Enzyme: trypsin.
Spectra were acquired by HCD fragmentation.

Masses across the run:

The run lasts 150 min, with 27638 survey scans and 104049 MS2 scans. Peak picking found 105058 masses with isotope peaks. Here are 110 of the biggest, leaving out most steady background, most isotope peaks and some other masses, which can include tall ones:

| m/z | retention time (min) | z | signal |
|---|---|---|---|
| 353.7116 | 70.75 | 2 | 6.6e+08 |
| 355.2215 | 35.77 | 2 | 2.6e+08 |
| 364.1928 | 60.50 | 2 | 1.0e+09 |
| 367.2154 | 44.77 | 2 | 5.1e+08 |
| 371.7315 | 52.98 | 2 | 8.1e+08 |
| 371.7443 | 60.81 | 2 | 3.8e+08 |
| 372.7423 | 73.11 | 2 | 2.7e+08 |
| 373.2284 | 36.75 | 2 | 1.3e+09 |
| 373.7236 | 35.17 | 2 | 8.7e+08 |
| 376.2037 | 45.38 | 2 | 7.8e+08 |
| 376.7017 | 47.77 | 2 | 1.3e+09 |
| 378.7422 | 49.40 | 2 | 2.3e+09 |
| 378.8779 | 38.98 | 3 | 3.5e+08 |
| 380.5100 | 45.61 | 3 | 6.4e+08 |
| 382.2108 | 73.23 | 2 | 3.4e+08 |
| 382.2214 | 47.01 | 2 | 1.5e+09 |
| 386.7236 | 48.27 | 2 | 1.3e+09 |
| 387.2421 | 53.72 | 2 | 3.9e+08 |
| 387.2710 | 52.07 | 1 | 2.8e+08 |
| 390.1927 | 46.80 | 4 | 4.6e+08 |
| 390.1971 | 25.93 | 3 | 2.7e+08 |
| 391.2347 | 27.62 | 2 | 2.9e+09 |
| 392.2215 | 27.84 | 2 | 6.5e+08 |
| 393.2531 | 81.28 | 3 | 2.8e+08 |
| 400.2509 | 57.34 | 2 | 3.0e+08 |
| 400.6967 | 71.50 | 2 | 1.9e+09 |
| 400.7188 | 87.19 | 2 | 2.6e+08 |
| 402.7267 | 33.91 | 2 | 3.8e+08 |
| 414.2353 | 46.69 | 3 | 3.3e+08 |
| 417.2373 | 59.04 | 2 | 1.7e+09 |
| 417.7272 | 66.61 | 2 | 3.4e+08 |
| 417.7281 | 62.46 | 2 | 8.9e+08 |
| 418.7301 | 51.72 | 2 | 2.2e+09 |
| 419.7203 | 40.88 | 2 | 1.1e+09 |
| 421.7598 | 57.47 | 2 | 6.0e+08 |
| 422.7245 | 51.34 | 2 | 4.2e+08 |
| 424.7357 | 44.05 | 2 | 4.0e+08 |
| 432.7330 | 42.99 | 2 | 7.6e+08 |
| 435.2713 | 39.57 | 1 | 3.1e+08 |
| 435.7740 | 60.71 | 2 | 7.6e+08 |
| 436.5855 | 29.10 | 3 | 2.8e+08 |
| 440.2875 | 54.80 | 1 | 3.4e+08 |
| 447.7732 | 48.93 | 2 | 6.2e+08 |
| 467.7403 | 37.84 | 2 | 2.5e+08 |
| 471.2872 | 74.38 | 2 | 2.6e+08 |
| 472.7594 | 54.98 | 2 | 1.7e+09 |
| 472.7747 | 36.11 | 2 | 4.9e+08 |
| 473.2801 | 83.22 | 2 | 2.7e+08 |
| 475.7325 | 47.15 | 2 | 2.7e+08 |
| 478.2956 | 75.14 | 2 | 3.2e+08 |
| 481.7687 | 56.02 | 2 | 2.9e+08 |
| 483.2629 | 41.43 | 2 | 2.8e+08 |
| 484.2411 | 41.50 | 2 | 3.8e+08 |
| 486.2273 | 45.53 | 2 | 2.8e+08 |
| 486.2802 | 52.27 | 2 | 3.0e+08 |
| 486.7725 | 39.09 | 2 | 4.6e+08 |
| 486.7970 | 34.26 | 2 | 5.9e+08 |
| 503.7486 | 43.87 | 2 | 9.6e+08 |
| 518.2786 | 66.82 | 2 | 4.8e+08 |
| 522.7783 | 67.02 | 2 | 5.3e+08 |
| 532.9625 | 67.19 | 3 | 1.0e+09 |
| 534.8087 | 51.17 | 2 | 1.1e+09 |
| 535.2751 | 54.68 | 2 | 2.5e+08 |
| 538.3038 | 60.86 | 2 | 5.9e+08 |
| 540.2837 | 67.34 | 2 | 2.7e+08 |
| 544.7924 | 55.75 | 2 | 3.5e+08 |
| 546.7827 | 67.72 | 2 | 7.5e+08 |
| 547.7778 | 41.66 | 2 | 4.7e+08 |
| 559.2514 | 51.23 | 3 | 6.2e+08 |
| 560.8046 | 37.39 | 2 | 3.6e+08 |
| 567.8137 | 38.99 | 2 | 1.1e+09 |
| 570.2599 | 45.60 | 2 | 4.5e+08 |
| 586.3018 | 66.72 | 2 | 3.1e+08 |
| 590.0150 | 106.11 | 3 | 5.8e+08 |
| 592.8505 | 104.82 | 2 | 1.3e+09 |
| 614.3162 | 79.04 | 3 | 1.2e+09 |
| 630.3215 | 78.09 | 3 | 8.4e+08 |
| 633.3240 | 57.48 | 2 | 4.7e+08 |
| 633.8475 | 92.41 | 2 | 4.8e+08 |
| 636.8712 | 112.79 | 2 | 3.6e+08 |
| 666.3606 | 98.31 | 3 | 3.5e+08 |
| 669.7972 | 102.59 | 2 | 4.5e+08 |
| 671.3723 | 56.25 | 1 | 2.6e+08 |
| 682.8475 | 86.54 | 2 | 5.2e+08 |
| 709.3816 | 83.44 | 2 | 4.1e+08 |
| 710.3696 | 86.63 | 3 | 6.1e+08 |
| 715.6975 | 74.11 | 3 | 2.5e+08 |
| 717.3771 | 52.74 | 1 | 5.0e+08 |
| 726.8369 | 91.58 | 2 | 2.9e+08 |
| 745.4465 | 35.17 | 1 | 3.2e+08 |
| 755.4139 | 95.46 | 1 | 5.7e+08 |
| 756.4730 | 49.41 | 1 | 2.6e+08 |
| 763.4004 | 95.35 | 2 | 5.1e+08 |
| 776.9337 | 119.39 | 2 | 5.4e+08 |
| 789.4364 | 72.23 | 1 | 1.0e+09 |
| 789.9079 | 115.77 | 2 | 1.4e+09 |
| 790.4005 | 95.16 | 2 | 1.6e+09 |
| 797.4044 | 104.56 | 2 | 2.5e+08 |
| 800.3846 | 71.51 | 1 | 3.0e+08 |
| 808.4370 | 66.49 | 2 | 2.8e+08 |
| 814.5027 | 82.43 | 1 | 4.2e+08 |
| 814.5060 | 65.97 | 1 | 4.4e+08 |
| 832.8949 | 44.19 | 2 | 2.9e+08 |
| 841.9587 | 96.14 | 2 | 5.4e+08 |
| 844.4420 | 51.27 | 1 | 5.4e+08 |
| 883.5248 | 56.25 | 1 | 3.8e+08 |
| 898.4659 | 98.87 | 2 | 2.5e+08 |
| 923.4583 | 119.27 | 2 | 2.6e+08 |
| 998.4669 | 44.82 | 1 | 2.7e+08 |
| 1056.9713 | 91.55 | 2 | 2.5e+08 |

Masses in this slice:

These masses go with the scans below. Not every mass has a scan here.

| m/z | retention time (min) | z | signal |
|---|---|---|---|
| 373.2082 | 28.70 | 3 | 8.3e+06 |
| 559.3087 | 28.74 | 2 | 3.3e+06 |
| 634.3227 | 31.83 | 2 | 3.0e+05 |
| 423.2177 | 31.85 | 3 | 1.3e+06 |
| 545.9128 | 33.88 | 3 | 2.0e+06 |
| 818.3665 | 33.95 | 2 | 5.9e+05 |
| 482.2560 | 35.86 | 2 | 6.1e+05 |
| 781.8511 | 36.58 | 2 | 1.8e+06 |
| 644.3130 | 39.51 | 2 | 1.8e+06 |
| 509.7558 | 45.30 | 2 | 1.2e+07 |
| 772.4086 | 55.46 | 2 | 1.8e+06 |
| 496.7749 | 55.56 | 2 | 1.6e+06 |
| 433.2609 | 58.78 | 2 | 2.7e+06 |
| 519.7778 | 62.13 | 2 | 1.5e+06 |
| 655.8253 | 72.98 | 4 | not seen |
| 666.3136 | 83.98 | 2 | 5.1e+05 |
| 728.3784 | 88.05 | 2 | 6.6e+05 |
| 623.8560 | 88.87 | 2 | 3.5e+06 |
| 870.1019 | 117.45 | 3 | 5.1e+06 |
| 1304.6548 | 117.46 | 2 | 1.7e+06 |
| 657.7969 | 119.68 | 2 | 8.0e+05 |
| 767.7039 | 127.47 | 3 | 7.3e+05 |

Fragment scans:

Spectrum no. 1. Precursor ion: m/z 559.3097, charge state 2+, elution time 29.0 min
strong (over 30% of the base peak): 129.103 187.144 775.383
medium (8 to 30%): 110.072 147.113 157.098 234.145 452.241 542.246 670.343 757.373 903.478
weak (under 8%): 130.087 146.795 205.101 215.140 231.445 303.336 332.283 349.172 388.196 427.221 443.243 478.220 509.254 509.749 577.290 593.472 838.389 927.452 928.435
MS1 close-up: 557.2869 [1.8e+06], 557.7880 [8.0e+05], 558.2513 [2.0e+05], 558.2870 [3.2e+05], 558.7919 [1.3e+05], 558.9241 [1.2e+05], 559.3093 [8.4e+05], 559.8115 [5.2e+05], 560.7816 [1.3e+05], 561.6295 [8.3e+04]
What it could be:
1) TIKPTVEDSK: 99%
Matched peaks:
mz,ion
147.113,y1
234.145,y2
349.172,y3
478.220,y4
577.290,y5
775.383,y7
388.196,y7^2+
903.478,y8
452.241,y8^2+
215.140,b2
129.103,y1-H2O
130.087,y1-NH3
757.373,y7-H2O
443.243,y8-H2O^2+
187.144,a2
427.221,int. PTVE
542.246,int. PTVED

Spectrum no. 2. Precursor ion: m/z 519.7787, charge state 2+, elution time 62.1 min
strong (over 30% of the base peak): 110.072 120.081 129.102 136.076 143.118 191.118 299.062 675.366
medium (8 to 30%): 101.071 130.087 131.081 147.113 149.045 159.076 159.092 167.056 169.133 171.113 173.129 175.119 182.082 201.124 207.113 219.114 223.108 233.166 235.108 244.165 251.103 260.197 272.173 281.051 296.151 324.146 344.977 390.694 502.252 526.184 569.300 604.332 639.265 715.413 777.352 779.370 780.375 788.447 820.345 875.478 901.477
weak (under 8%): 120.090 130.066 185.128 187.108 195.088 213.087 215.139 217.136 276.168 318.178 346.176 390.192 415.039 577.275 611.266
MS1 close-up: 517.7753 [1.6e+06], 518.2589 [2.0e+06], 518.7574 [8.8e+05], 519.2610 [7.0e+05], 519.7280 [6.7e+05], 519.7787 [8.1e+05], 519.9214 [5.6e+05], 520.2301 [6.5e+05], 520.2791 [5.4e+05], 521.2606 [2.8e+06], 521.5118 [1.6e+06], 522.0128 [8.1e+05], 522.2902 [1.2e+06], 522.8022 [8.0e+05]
What it could be:
1) YSIAGADTIK: 99%
Matched peaks:
mz,ion
147.113,y1
260.197,y2
604.332,y6
675.366,y7
788.447,y8
875.478,y9
251.103,b2
779.370,b8
129.102,y1-H2O
130.087,y1-NH3
346.176,b3-H2O
223.108,a2
136.076,imm. Y

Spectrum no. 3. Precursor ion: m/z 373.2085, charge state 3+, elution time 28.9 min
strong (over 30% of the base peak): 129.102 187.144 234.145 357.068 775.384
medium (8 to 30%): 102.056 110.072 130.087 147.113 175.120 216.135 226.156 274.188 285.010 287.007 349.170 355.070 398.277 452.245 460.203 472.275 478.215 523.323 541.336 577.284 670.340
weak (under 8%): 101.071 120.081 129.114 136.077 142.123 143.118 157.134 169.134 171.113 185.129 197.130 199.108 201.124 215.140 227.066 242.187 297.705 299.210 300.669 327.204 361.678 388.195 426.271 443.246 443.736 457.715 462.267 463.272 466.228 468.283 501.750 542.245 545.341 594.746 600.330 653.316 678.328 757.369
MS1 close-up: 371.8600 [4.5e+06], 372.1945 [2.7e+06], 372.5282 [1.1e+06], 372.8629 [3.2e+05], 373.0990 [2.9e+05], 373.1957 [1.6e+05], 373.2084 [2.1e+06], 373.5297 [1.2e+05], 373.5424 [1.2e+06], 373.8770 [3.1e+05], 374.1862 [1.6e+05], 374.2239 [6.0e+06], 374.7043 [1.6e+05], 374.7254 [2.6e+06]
The same neutral mass as scan 1, in a different charge state and at about the same time. The peaks in common include that scan's y1, y2, y3, y4, y5, y7, y7^2+ and y8^2+.
What it could be:
1) TIKPTVEDSK: 99%
Matched peaks:
mz,ion
147.113,y1
234.145,y2
349.170,y3
478.215,y4
577.284,y5
678.328,y6
775.384,y7
388.195,y7^2+
452.245,y8^2+
215.140,b2
541.336,b5
129.102,y1-H2O
130.087,y1-NH3
216.135,y2-H2O
460.203,y4-H2O
757.369,y7-H2O
197.130,b2-H2O
523.323,b5-H2O
187.144,a2
171.113,int. PT-CO
199.108,int. PT
201.124,int. TV
226.156,int. KP
242.187,int. IK
327.204,int. KPT
426.271,int. KPTV
542.245,int. PTVED
102.056,imm. E

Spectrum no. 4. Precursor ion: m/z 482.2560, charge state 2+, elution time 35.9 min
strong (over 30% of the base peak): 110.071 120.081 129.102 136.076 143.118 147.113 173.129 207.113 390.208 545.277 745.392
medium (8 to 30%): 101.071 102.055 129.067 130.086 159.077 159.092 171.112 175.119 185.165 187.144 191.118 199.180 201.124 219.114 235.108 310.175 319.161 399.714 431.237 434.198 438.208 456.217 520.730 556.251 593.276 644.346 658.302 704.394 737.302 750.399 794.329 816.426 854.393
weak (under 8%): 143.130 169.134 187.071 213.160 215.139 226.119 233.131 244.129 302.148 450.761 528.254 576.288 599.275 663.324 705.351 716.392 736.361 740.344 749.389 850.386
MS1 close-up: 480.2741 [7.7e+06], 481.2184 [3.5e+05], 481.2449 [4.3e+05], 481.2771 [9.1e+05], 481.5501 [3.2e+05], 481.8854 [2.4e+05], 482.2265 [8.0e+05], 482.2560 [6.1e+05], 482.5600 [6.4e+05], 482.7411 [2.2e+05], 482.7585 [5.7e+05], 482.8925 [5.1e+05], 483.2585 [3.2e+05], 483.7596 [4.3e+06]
What it could be:
1) FATVNGQAR: 99%
Matched peaks:
mz,ion
175.119,y1
431.237,y4
545.277,y5
644.346,y6
745.392,y7
816.426,y8
219.114,b2
528.254,y5-NH3
399.714,y8-H2O^2+
302.148,b3-H2O
191.118,a2
101.071,imm. Q
120.081,imm. F

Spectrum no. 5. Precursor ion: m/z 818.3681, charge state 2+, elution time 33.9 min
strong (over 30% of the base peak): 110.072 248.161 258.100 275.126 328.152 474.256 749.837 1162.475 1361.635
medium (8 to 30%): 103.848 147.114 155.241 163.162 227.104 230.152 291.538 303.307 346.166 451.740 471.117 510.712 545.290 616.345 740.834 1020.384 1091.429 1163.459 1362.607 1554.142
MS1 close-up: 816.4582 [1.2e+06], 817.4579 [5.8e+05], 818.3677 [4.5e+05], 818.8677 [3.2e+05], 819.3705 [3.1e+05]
What it could be:
1) HHATDDVEDAAPETK: 99%
Matched peaks:
mz,ion
147.114,y1
248.161,y2
474.256,y4
545.290,y5
749.837,y14^2+
275.126,b2
346.166,b3
1020.384,b9
510.712,b9^2+
1091.429,b10
1162.475,b11
230.152,y2-H2O
740.834,y14-H2O^2+
328.152,b3-H2O
227.104,int. PE
110.072,imm. H

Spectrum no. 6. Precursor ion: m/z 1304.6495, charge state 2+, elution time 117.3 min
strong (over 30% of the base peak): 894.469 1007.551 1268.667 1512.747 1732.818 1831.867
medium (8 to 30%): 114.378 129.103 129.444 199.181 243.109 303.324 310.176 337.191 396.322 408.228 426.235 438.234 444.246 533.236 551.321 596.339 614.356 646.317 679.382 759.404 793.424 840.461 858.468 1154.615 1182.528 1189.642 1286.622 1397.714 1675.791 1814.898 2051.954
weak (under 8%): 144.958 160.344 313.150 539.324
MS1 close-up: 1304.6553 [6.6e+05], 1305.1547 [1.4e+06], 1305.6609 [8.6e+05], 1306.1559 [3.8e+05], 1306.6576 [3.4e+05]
What it could be:
1) LLGTTAGYVGYDEGGFLTNQLQYK: 99%
Matched peaks:
mz,ion
310.176,y2
438.234,y3
551.321,y4
679.382,y5
793.424,y6
894.469,y7
1007.551,y8
1154.615,y9
1268.667,y11
1397.714,y12
1512.747,y13
1675.791,y14
1732.818,y15
1831.867,y16
2051.954,y18
614.356,b7
129.103,y1-H2O
539.324,b6-H2O
596.339,b7-H2O
759.404,b8-H2O
858.468,b9-H2O
199.181,a2
243.109,int. NQ

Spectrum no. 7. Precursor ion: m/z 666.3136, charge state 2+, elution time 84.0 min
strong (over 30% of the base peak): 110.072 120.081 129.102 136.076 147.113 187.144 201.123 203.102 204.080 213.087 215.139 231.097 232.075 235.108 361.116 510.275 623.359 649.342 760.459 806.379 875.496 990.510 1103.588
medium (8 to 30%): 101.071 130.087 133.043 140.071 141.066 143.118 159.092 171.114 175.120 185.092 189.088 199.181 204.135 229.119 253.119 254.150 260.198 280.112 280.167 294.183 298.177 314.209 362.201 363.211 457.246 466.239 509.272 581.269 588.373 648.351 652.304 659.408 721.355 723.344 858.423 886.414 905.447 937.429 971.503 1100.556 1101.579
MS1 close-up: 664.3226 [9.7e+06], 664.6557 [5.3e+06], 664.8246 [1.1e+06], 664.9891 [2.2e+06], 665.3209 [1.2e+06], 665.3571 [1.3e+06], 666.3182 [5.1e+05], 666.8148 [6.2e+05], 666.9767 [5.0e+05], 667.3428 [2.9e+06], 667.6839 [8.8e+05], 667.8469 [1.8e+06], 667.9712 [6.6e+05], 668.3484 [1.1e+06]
What it could be:
1) C[Carbamidomethyl]AELC[Carbamidomethyl]QIYFK: 99%
Matched peaks:
mz,ion
147.113,y1
294.183,y2
457.246,y3
858.423,y6
971.503,y7
1100.556,y8
232.075,b2
361.116,b3
129.102,y1-H2O
130.087,y1-NH3
133.043,a1
204.080,a2
101.071,imm. Q
120.081,imm. F
136.076,imm. Y

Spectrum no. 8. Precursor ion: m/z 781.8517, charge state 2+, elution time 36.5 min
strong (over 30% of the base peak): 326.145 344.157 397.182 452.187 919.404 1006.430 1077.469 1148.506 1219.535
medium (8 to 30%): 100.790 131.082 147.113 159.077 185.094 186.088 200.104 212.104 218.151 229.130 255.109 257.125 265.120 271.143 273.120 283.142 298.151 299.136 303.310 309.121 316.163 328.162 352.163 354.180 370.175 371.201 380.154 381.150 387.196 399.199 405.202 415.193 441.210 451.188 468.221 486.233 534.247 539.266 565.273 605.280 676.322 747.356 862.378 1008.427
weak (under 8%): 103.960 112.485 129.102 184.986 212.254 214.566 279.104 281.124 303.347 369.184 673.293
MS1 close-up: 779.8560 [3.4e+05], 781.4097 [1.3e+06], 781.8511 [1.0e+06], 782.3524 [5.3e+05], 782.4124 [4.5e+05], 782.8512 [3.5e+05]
What it could be:
1) SAGGAAAASGDAAAEEEK: 99%
Matched peaks:
mz,ion
147.113,y1
405.202,y3
534.247,y4
605.280,y5
676.322,y6
747.356,y7
862.378,y8
919.404,y9
1006.430,y10
1077.469,y11
1148.506,y12
1219.535,y13
159.077,b2
273.120,b4
344.157,b5
415.193,b6
486.233,b7
129.102,y1-H2O
255.109,b4-H2O
326.145,b5-H2O
397.182,b6-H2O
468.221,b7-H2O
539.266,b8-H2O
131.082,a2
316.163,a5
387.196,a6
186.088,int. AGG
200.104,int. GAA
257.125,int. AGGA
271.143,int. GAAA

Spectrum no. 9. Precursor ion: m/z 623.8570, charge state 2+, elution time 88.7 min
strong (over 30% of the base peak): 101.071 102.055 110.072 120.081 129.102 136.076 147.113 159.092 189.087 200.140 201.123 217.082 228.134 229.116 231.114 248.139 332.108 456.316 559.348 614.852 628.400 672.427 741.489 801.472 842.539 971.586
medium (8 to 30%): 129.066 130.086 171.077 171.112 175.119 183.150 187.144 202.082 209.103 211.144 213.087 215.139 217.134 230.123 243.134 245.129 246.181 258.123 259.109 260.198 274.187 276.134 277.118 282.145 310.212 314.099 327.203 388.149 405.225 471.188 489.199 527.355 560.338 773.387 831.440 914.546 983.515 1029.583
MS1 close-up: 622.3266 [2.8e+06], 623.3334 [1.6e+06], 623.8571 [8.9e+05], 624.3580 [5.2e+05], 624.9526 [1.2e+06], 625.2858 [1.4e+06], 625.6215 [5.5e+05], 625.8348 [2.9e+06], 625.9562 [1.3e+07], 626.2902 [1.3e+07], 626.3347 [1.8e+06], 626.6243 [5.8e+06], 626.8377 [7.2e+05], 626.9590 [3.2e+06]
What it could be:
1) QFETLTAPLVK: 99%
Matched peaks:
mz,ion
147.113,y1
246.181,y2
456.316,y4
527.355,y5
628.400,y6
741.489,y7
842.539,y8
971.586,y9
276.134,b2
129.102,y1-H2O
130.086,y1-NH3
258.123,b2-H2O
259.109,b2-NH3
388.149,b3-NH3
489.199,b4-NH3
773.387,b7-H2O
983.515,b9-H2O
101.071,a1
248.139,a2
614.852,prec-H2O^2+
310.212,int. PLV
102.055,imm. E
120.081,imm. F

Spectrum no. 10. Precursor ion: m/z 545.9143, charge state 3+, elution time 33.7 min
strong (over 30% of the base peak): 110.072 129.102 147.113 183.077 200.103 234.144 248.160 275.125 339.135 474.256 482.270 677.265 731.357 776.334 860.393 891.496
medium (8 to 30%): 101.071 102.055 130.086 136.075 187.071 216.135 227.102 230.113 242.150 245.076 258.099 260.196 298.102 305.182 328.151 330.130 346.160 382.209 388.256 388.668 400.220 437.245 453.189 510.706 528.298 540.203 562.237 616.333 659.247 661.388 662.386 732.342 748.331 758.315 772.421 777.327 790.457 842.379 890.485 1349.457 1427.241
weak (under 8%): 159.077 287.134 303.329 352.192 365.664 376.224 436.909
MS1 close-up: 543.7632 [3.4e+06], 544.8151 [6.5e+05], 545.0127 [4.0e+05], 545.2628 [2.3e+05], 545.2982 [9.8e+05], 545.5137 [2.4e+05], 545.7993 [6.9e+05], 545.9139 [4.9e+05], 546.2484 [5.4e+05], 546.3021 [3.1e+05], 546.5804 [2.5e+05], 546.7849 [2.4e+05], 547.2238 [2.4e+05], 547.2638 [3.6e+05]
Same neutral mass as scan 5, in a different charge state and at about the same time. Shared peaks include scan 5's b2, b3, b9^2+, y1, y2 and y4.
What it could be:
1) HHATDDVEDAAPETK: 99%
Matched peaks:
mz,ion
147.113,y1
248.160,y2
474.256,y4
616.333,y6
731.357,y7
860.393,y8
275.125,b2
346.160,b3
562.237,b5
677.265,b6
339.135,b6^2+
776.334,b7
388.668,b7^2+
453.189,b8^2+
510.706,b9^2+
129.102,y1-H2O
130.086,y1-NH3
842.379,y8-H2O
328.151,b3-H2O
659.247,b6-H2O
330.130,b6-H2O^2+
758.315,b7-H2O
159.077,int. DA-CO
187.071,int. DA
227.102,int. PE
245.076,int. ED
102.055,imm. E
110.072,imm. H

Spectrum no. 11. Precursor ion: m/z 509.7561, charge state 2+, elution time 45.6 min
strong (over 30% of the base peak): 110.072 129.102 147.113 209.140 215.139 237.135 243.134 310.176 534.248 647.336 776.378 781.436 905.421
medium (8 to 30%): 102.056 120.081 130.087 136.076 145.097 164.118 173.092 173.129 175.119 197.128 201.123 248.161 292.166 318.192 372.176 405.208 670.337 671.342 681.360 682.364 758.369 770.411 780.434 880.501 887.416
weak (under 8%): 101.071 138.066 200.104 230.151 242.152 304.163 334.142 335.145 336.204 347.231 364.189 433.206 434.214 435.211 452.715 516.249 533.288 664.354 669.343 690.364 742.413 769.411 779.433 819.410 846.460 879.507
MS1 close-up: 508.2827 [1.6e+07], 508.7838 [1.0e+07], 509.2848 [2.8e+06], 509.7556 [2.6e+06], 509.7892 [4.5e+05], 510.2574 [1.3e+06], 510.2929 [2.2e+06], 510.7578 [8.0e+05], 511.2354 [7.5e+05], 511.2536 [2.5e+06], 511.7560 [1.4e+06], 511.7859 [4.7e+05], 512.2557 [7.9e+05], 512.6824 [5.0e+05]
What it could be:
1) LEEIETER: 99%
Matched peaks:
mz,ion
175.119,y1
304.163,y2
405.208,y3
534.248,y4
647.336,y5
776.378,y6
905.421,y7
243.134,b2
372.176,b3
758.369,y6-H2O
887.416,y7-H2O
215.139,a2
102.056,imm. E

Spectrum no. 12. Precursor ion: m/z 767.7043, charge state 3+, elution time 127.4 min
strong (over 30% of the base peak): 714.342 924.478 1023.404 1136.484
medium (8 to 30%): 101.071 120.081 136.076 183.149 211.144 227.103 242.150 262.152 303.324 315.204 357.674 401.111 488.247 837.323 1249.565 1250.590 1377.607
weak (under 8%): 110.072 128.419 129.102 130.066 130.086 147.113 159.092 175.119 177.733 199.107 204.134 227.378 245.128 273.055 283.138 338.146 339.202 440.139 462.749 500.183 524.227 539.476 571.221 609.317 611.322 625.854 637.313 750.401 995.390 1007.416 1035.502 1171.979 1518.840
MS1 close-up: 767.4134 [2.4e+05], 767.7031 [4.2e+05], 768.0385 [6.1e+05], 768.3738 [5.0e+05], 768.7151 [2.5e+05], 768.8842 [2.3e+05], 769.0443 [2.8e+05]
What it could be:
1) C[Pyro-carbamidomethyl]EQVAEHWLLQPLPEPESR: 75%
Matched peaks:
mz,ion
175.119,y1
262.152,y2
488.247,y4
714.342,y6
357.674,y6^2+
924.478,y8
462.749,y8^2+
273.055,b2
401.111,b3
500.183,b4
571.221,b5
837.323,b7
1023.404,b8
1136.484,b9
1249.565,b10
1377.607,b11
245.128,y2-NH3
1035.502,y9-NH3
183.149,int. PL-CO
199.107,int. PE-CO
211.144,int. PL
227.103,int. PE
242.150,int. LQ
338.146,int. AEH
339.202,int. LQP
524.227,int. AEHW
101.071,imm. Q
110.072,imm. H
159.092,imm. W

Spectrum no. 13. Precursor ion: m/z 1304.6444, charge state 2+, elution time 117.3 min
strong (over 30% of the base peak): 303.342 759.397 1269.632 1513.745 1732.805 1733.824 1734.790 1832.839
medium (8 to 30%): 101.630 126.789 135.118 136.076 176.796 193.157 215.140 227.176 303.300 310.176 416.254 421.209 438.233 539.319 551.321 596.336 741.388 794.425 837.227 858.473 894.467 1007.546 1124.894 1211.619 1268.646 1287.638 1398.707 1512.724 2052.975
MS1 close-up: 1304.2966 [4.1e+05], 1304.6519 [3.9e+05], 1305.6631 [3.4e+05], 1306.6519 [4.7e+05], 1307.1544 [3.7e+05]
Same precursor as scan 6 and at about the same time. Recurring here: scan 6's y2, y3, y4, y7, y8, y11, y13 and y15.
What it could be:
1) LLGTTAGYVGYDEGGFLTNQLQYK: 90%
Matched peaks:
mz,ion
310.176,y2
438.233,y3
551.321,y4
894.467,y7
1007.546,y8
1211.619,y10
1268.646,y11
1512.724,y13
1732.805,y15
227.176,b2
421.209,y3-NH3
539.319,b6-H2O
596.336,b7-H2O
759.397,b8-H2O
858.473,b9-H2O
136.076,imm. Y

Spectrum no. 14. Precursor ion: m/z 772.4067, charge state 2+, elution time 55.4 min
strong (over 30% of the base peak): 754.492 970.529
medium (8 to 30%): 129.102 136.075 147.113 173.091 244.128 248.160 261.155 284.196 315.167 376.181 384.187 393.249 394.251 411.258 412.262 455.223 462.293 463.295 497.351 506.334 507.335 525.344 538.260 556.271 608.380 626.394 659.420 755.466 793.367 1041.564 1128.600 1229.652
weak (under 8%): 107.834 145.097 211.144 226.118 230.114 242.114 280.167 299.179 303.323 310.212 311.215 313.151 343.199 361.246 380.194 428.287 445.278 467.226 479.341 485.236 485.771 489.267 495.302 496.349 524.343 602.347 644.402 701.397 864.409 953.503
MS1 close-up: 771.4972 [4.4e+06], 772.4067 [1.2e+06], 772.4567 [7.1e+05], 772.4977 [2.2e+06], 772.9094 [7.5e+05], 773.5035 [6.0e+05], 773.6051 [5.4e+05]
What it could be:
1) TAAATSAPTANAANALK: 99%
Matched peaks:
mz,ion
147.113,y1
445.278,y4
701.397,y7
970.529,y10
485.771,y10^2+
1041.564,y11
1128.600,y12
1229.652,y13
173.091,b2
244.128,b3
315.167,b4
129.102,y1-H2O
953.503,y10-NH3
226.118,b3-H2O
485.236,b6-H2O
556.271,b7-H2O
145.097,a2
384.187,int. PTAN
455.223,int. PTANA

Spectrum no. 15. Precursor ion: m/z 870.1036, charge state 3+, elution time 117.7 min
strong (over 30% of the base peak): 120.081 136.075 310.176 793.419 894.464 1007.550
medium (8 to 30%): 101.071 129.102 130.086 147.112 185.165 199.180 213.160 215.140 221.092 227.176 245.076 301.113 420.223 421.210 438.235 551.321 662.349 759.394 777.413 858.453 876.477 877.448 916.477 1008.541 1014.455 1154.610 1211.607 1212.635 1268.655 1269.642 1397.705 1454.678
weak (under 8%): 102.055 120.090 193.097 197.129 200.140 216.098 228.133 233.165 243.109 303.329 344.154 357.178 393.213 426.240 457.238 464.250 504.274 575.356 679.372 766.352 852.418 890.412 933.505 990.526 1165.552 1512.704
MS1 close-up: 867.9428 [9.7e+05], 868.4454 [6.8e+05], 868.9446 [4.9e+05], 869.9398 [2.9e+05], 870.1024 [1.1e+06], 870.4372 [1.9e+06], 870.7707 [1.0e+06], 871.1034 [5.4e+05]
Same neutral mass as scan 6, in a different charge state and at about the same time. Shared peaks include scan 6's y4, y5, y6, y7, y8, y9, y11 and y12.
What it could be:
1) LLGTTAGYVGYDEGGFLTNQLQYK: 99%
Matched peaks:
mz,ion
147.112,y1
310.176,y2
438.235,y3
551.321,y4
679.372,y5
793.419,y6
894.464,y7
1007.550,y8
504.274,y8^2+
1154.610,y9
1268.655,y11
1397.705,y12
1512.704,y13
227.176,b2
777.413,b8
876.477,b9
933.505,b10
1211.607,b12
1454.678,b15
129.102,y1-H2O
130.086,y1-NH3
420.223,y3-H2O
421.210,y3-NH3
662.349,y5-NH3
877.448,y7-NH3
990.526,y8-NH3
759.394,b8-H2O
199.180,a2
193.097,int. GY-CO
197.129,int. LT-H2O
215.140,int. LT
216.098,int. TN
221.092,int. GY
243.109,int. NQ
245.076,int. DE
344.154,int. TNQ
457.238,int. LTNQ
101.071,imm. Q
102.055,imm. E
120.081,imm. F
136.075,imm. Y

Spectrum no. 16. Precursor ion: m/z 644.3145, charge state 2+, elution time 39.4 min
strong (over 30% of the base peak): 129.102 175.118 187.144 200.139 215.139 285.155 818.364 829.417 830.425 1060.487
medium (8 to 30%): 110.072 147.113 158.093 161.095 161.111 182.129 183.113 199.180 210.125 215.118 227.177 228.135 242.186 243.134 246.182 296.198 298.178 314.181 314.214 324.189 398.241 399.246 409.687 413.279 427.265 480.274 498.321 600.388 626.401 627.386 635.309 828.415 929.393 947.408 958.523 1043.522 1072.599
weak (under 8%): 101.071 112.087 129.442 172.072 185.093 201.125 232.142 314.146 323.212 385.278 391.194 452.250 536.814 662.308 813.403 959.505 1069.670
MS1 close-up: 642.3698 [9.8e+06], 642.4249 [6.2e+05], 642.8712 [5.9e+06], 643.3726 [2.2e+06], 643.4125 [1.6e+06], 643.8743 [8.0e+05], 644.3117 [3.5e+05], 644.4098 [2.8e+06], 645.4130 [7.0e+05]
What it could be:
1) QVIEPSQDSER: 85%
Matched peaks:
mz,ion
175.118,y1
391.194,y3
818.364,y7
409.687,y7^2+
947.408,y8
1060.487,y9
228.135,b2
158.093,y1-NH3
929.393,y8-H2O
210.125,b2-H2O
323.212,b3-H2O
324.189,b3-NH3
452.250,b4-H2O
101.071,a1
200.139,a2
635.309,prec-H2O^2+
112.087,imm. R-NH3

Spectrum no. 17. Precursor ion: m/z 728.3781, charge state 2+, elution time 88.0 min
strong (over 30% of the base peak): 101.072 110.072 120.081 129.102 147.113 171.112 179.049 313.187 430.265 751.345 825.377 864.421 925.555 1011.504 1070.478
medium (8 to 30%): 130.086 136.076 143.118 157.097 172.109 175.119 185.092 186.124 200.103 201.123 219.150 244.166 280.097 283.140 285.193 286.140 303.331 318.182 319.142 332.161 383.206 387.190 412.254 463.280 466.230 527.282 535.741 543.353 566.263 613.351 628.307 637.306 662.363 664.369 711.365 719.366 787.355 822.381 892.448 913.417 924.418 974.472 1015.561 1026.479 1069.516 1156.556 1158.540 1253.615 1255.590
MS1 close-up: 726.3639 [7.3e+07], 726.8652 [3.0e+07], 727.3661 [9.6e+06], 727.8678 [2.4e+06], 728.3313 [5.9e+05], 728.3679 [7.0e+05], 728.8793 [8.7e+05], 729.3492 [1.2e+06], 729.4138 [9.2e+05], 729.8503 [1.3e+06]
What it could be:
1) DDN[Deamidated]GKPWVLPSVK: 75%
Matched peaks:
mz,ion
147.113,y1
430.265,y4
543.353,y5
925.555,y8
463.280,y8^2+
613.351,y11^2+
913.417,b8
1026.479,b9
129.102,y1-H2O
130.086,y1-NH3
412.254,y4-H2O
662.363,y12-NH3^2+
719.366,prec-H2O^2+
383.206,int. PWV

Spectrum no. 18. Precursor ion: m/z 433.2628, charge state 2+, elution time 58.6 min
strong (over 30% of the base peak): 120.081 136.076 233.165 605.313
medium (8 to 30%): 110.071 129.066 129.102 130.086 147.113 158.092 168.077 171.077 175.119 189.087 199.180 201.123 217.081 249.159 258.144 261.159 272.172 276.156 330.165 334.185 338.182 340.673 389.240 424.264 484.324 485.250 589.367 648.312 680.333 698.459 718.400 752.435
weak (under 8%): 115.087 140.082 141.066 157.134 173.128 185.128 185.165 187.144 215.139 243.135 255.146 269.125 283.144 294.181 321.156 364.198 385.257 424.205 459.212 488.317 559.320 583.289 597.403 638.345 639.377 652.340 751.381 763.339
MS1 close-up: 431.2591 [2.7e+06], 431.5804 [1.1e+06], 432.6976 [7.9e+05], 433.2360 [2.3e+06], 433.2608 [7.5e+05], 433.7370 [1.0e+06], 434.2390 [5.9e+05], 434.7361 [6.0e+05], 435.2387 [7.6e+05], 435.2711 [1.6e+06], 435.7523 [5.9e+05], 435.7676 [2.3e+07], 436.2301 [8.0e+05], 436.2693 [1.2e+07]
What it could be:
1) QGT[Dehydrated]IVIPR: 30%
Matched peaks:
mz,ion
175.119,y1
272.172,y2
385.257,y3
484.324,y4
597.403,y5
269.125,b3
255.146,y2-NH3
168.077,b2-H2O
364.198,b4-H2O
158.092,a2
424.264,prec-H2O^2+

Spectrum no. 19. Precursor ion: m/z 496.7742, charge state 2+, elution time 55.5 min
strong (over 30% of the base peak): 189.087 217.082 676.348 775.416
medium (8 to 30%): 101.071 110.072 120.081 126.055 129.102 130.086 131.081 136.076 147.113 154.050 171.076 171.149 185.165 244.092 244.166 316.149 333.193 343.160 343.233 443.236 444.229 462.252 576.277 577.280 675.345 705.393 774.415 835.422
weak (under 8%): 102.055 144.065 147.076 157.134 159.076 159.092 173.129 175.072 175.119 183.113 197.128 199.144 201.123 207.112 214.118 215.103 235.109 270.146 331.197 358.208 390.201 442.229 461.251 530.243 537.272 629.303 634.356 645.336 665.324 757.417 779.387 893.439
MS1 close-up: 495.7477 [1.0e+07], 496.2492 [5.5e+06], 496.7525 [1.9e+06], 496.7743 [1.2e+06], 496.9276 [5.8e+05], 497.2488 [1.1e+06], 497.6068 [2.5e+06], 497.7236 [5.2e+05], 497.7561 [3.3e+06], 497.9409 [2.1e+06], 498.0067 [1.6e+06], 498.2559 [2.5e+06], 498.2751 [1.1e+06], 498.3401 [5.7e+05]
What it could be:
1) SSIAYINPK: 90%
Matched peaks:
mz,ion
147.113,y1
244.166,y2
358.208,y3
634.356,y5
705.393,y6
175.072,b2
129.102,y1-H2O
130.086,y1-NH3
270.146,b3-H2O
147.076,a2
136.076,imm. Y

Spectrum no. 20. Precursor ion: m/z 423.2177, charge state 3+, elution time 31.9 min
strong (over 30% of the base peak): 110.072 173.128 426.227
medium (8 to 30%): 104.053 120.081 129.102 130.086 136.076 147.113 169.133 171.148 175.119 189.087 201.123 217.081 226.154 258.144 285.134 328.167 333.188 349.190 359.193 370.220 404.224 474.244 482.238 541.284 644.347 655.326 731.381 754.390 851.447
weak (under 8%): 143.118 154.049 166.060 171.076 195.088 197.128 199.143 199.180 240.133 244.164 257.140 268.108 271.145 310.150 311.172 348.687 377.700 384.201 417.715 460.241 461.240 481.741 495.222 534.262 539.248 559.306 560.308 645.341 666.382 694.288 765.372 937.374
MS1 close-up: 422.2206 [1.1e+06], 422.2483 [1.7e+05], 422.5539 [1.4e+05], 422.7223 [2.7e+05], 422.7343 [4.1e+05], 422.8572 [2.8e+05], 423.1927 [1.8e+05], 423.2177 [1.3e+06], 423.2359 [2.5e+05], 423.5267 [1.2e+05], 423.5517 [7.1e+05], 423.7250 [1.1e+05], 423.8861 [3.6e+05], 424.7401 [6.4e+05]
What it could be:
1) SLSEPVNHASAR: 99%
Matched peaks:
mz,ion
175.119,y1
333.188,y3
404.224,y4
541.284,y5
271.145,y5^2+
655.326,y6
328.167,y6^2+
754.390,y7
377.700,y7^2+
851.447,y8
426.227,y8^2+
534.262,y10^2+
201.123,b2
417.715,y8-NH3^2+
481.741,y9-H2O^2+
482.238,y9-NH3^2+
173.128,a2
169.133,int. PV-CO
189.087,int. SE-CO
197.128,int. PV
217.081,int. SE
311.172,int. PVN
110.072,imm. H

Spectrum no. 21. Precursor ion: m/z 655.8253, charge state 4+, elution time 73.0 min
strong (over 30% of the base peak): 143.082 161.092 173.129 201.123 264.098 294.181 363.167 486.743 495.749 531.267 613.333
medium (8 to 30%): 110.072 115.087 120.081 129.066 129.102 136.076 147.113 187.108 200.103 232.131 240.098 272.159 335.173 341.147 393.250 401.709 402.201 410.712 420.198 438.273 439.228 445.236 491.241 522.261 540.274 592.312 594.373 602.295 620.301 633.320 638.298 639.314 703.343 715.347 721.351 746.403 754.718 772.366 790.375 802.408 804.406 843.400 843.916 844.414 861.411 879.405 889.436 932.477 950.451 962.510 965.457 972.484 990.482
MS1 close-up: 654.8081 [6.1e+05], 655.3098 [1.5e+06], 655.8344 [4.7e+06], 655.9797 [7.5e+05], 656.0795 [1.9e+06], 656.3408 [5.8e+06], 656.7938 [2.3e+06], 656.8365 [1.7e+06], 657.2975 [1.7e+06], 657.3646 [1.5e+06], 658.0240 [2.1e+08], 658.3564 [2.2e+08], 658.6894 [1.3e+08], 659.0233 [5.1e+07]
What it could be:
1) EQTPVEHLSAVDSASHSVLSTPSNK: 90%
Matched peaks:
mz,ion
147.113,y1
445.236,y4
633.320,y6
746.403,y7
715.347,y14^2+
843.916,y17^2+
754.718,y22^3+
129.102,y1-H2O
240.098,b2-H2O
341.147,b3-H2O
879.405,b17-H2O^2+
110.072,imm. H
844.414,y17^2+ M+1

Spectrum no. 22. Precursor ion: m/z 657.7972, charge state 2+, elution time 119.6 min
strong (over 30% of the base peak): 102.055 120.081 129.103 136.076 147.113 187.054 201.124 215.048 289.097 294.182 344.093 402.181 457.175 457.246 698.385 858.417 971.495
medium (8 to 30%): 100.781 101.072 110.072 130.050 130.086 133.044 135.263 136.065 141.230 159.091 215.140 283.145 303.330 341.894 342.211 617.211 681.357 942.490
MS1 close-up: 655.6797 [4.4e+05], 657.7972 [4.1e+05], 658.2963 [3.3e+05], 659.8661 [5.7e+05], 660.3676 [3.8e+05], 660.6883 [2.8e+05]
Against scan 7, the neutral mass is about 17.03 Da lighter. Shared peaks include scan 7's y1, y2, y3, y6 and y7. Moved by the same mass: that scan's b2 to 215.048, b3 to 344.093.
What it could be:
1) C[Pyro-carbamidomethyl]AELC[Carbamidomethyl]QIYFK: 75%
Matched peaks:
mz,ion
147.113,y1
294.182,y2
457.246,y3
698.385,y5
858.417,y6
971.495,y7
215.048,b2
344.093,b3
457.175,b4
617.211,b5
129.103,y1-H2O
130.086,y1-NH3
681.357,y5-NH3
187.054,a2
289.097,int. C[Carbamidomethyl]Q
402.181,int. LC[Carbamidomethyl]Q
101.072,imm. Q
102.055,imm. E
120.081,imm. F
133.044,imm. C(cam)
136.076,imm. Y

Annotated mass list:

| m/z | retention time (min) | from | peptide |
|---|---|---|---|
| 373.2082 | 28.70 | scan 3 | TIKPTVEDSK |
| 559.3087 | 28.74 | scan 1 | TIKPTVEDSK |
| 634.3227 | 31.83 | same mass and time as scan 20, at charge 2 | SLSEPVNHASAR |
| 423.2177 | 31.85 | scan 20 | SLSEPVNHASAR |
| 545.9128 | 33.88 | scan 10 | HHATDDVEDAAPETK |
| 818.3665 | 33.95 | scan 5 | HHATDDVEDAAPETK |
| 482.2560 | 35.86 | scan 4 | FATVNGQAR |
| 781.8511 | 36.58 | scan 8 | SAGGAAAASGDAAAEEEK |
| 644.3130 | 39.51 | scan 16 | QVIEPSQDSER |
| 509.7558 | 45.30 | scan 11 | LEEIETER |
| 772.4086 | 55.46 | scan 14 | TAAATSAPTANAANALK |
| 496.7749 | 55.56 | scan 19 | SSIAYINPK |
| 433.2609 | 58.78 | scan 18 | QGT[Dehydrated]IVIPR (only a guess) |
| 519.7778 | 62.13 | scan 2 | YSIAGADTIK |
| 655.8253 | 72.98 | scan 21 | EQTPVEHLSAVDSASHSVLSTPSNK |
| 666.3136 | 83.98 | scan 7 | C[Carbamidomethyl]AELC[Carbamidomethyl]QIYFK |
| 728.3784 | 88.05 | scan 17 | DDN[Deamidated]GKPWVLPSVK (uncertain) |
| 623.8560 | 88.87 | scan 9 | QFETLTAPLVK |
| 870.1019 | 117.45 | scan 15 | LLGTTAGYVGYDEGGFLTNQLQYK |
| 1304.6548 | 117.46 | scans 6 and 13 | LLGTTAGYVGYDEGGFLTNQLQYK |
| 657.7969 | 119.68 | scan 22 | C[Pyro-carbamidomethyl]AELC[Carbamidomethyl]QIYFK (uncertain) |
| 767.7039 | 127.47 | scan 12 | C[Pyro-carbamidomethyl]EQVAEHWLLQPLPEPESR (uncertain) |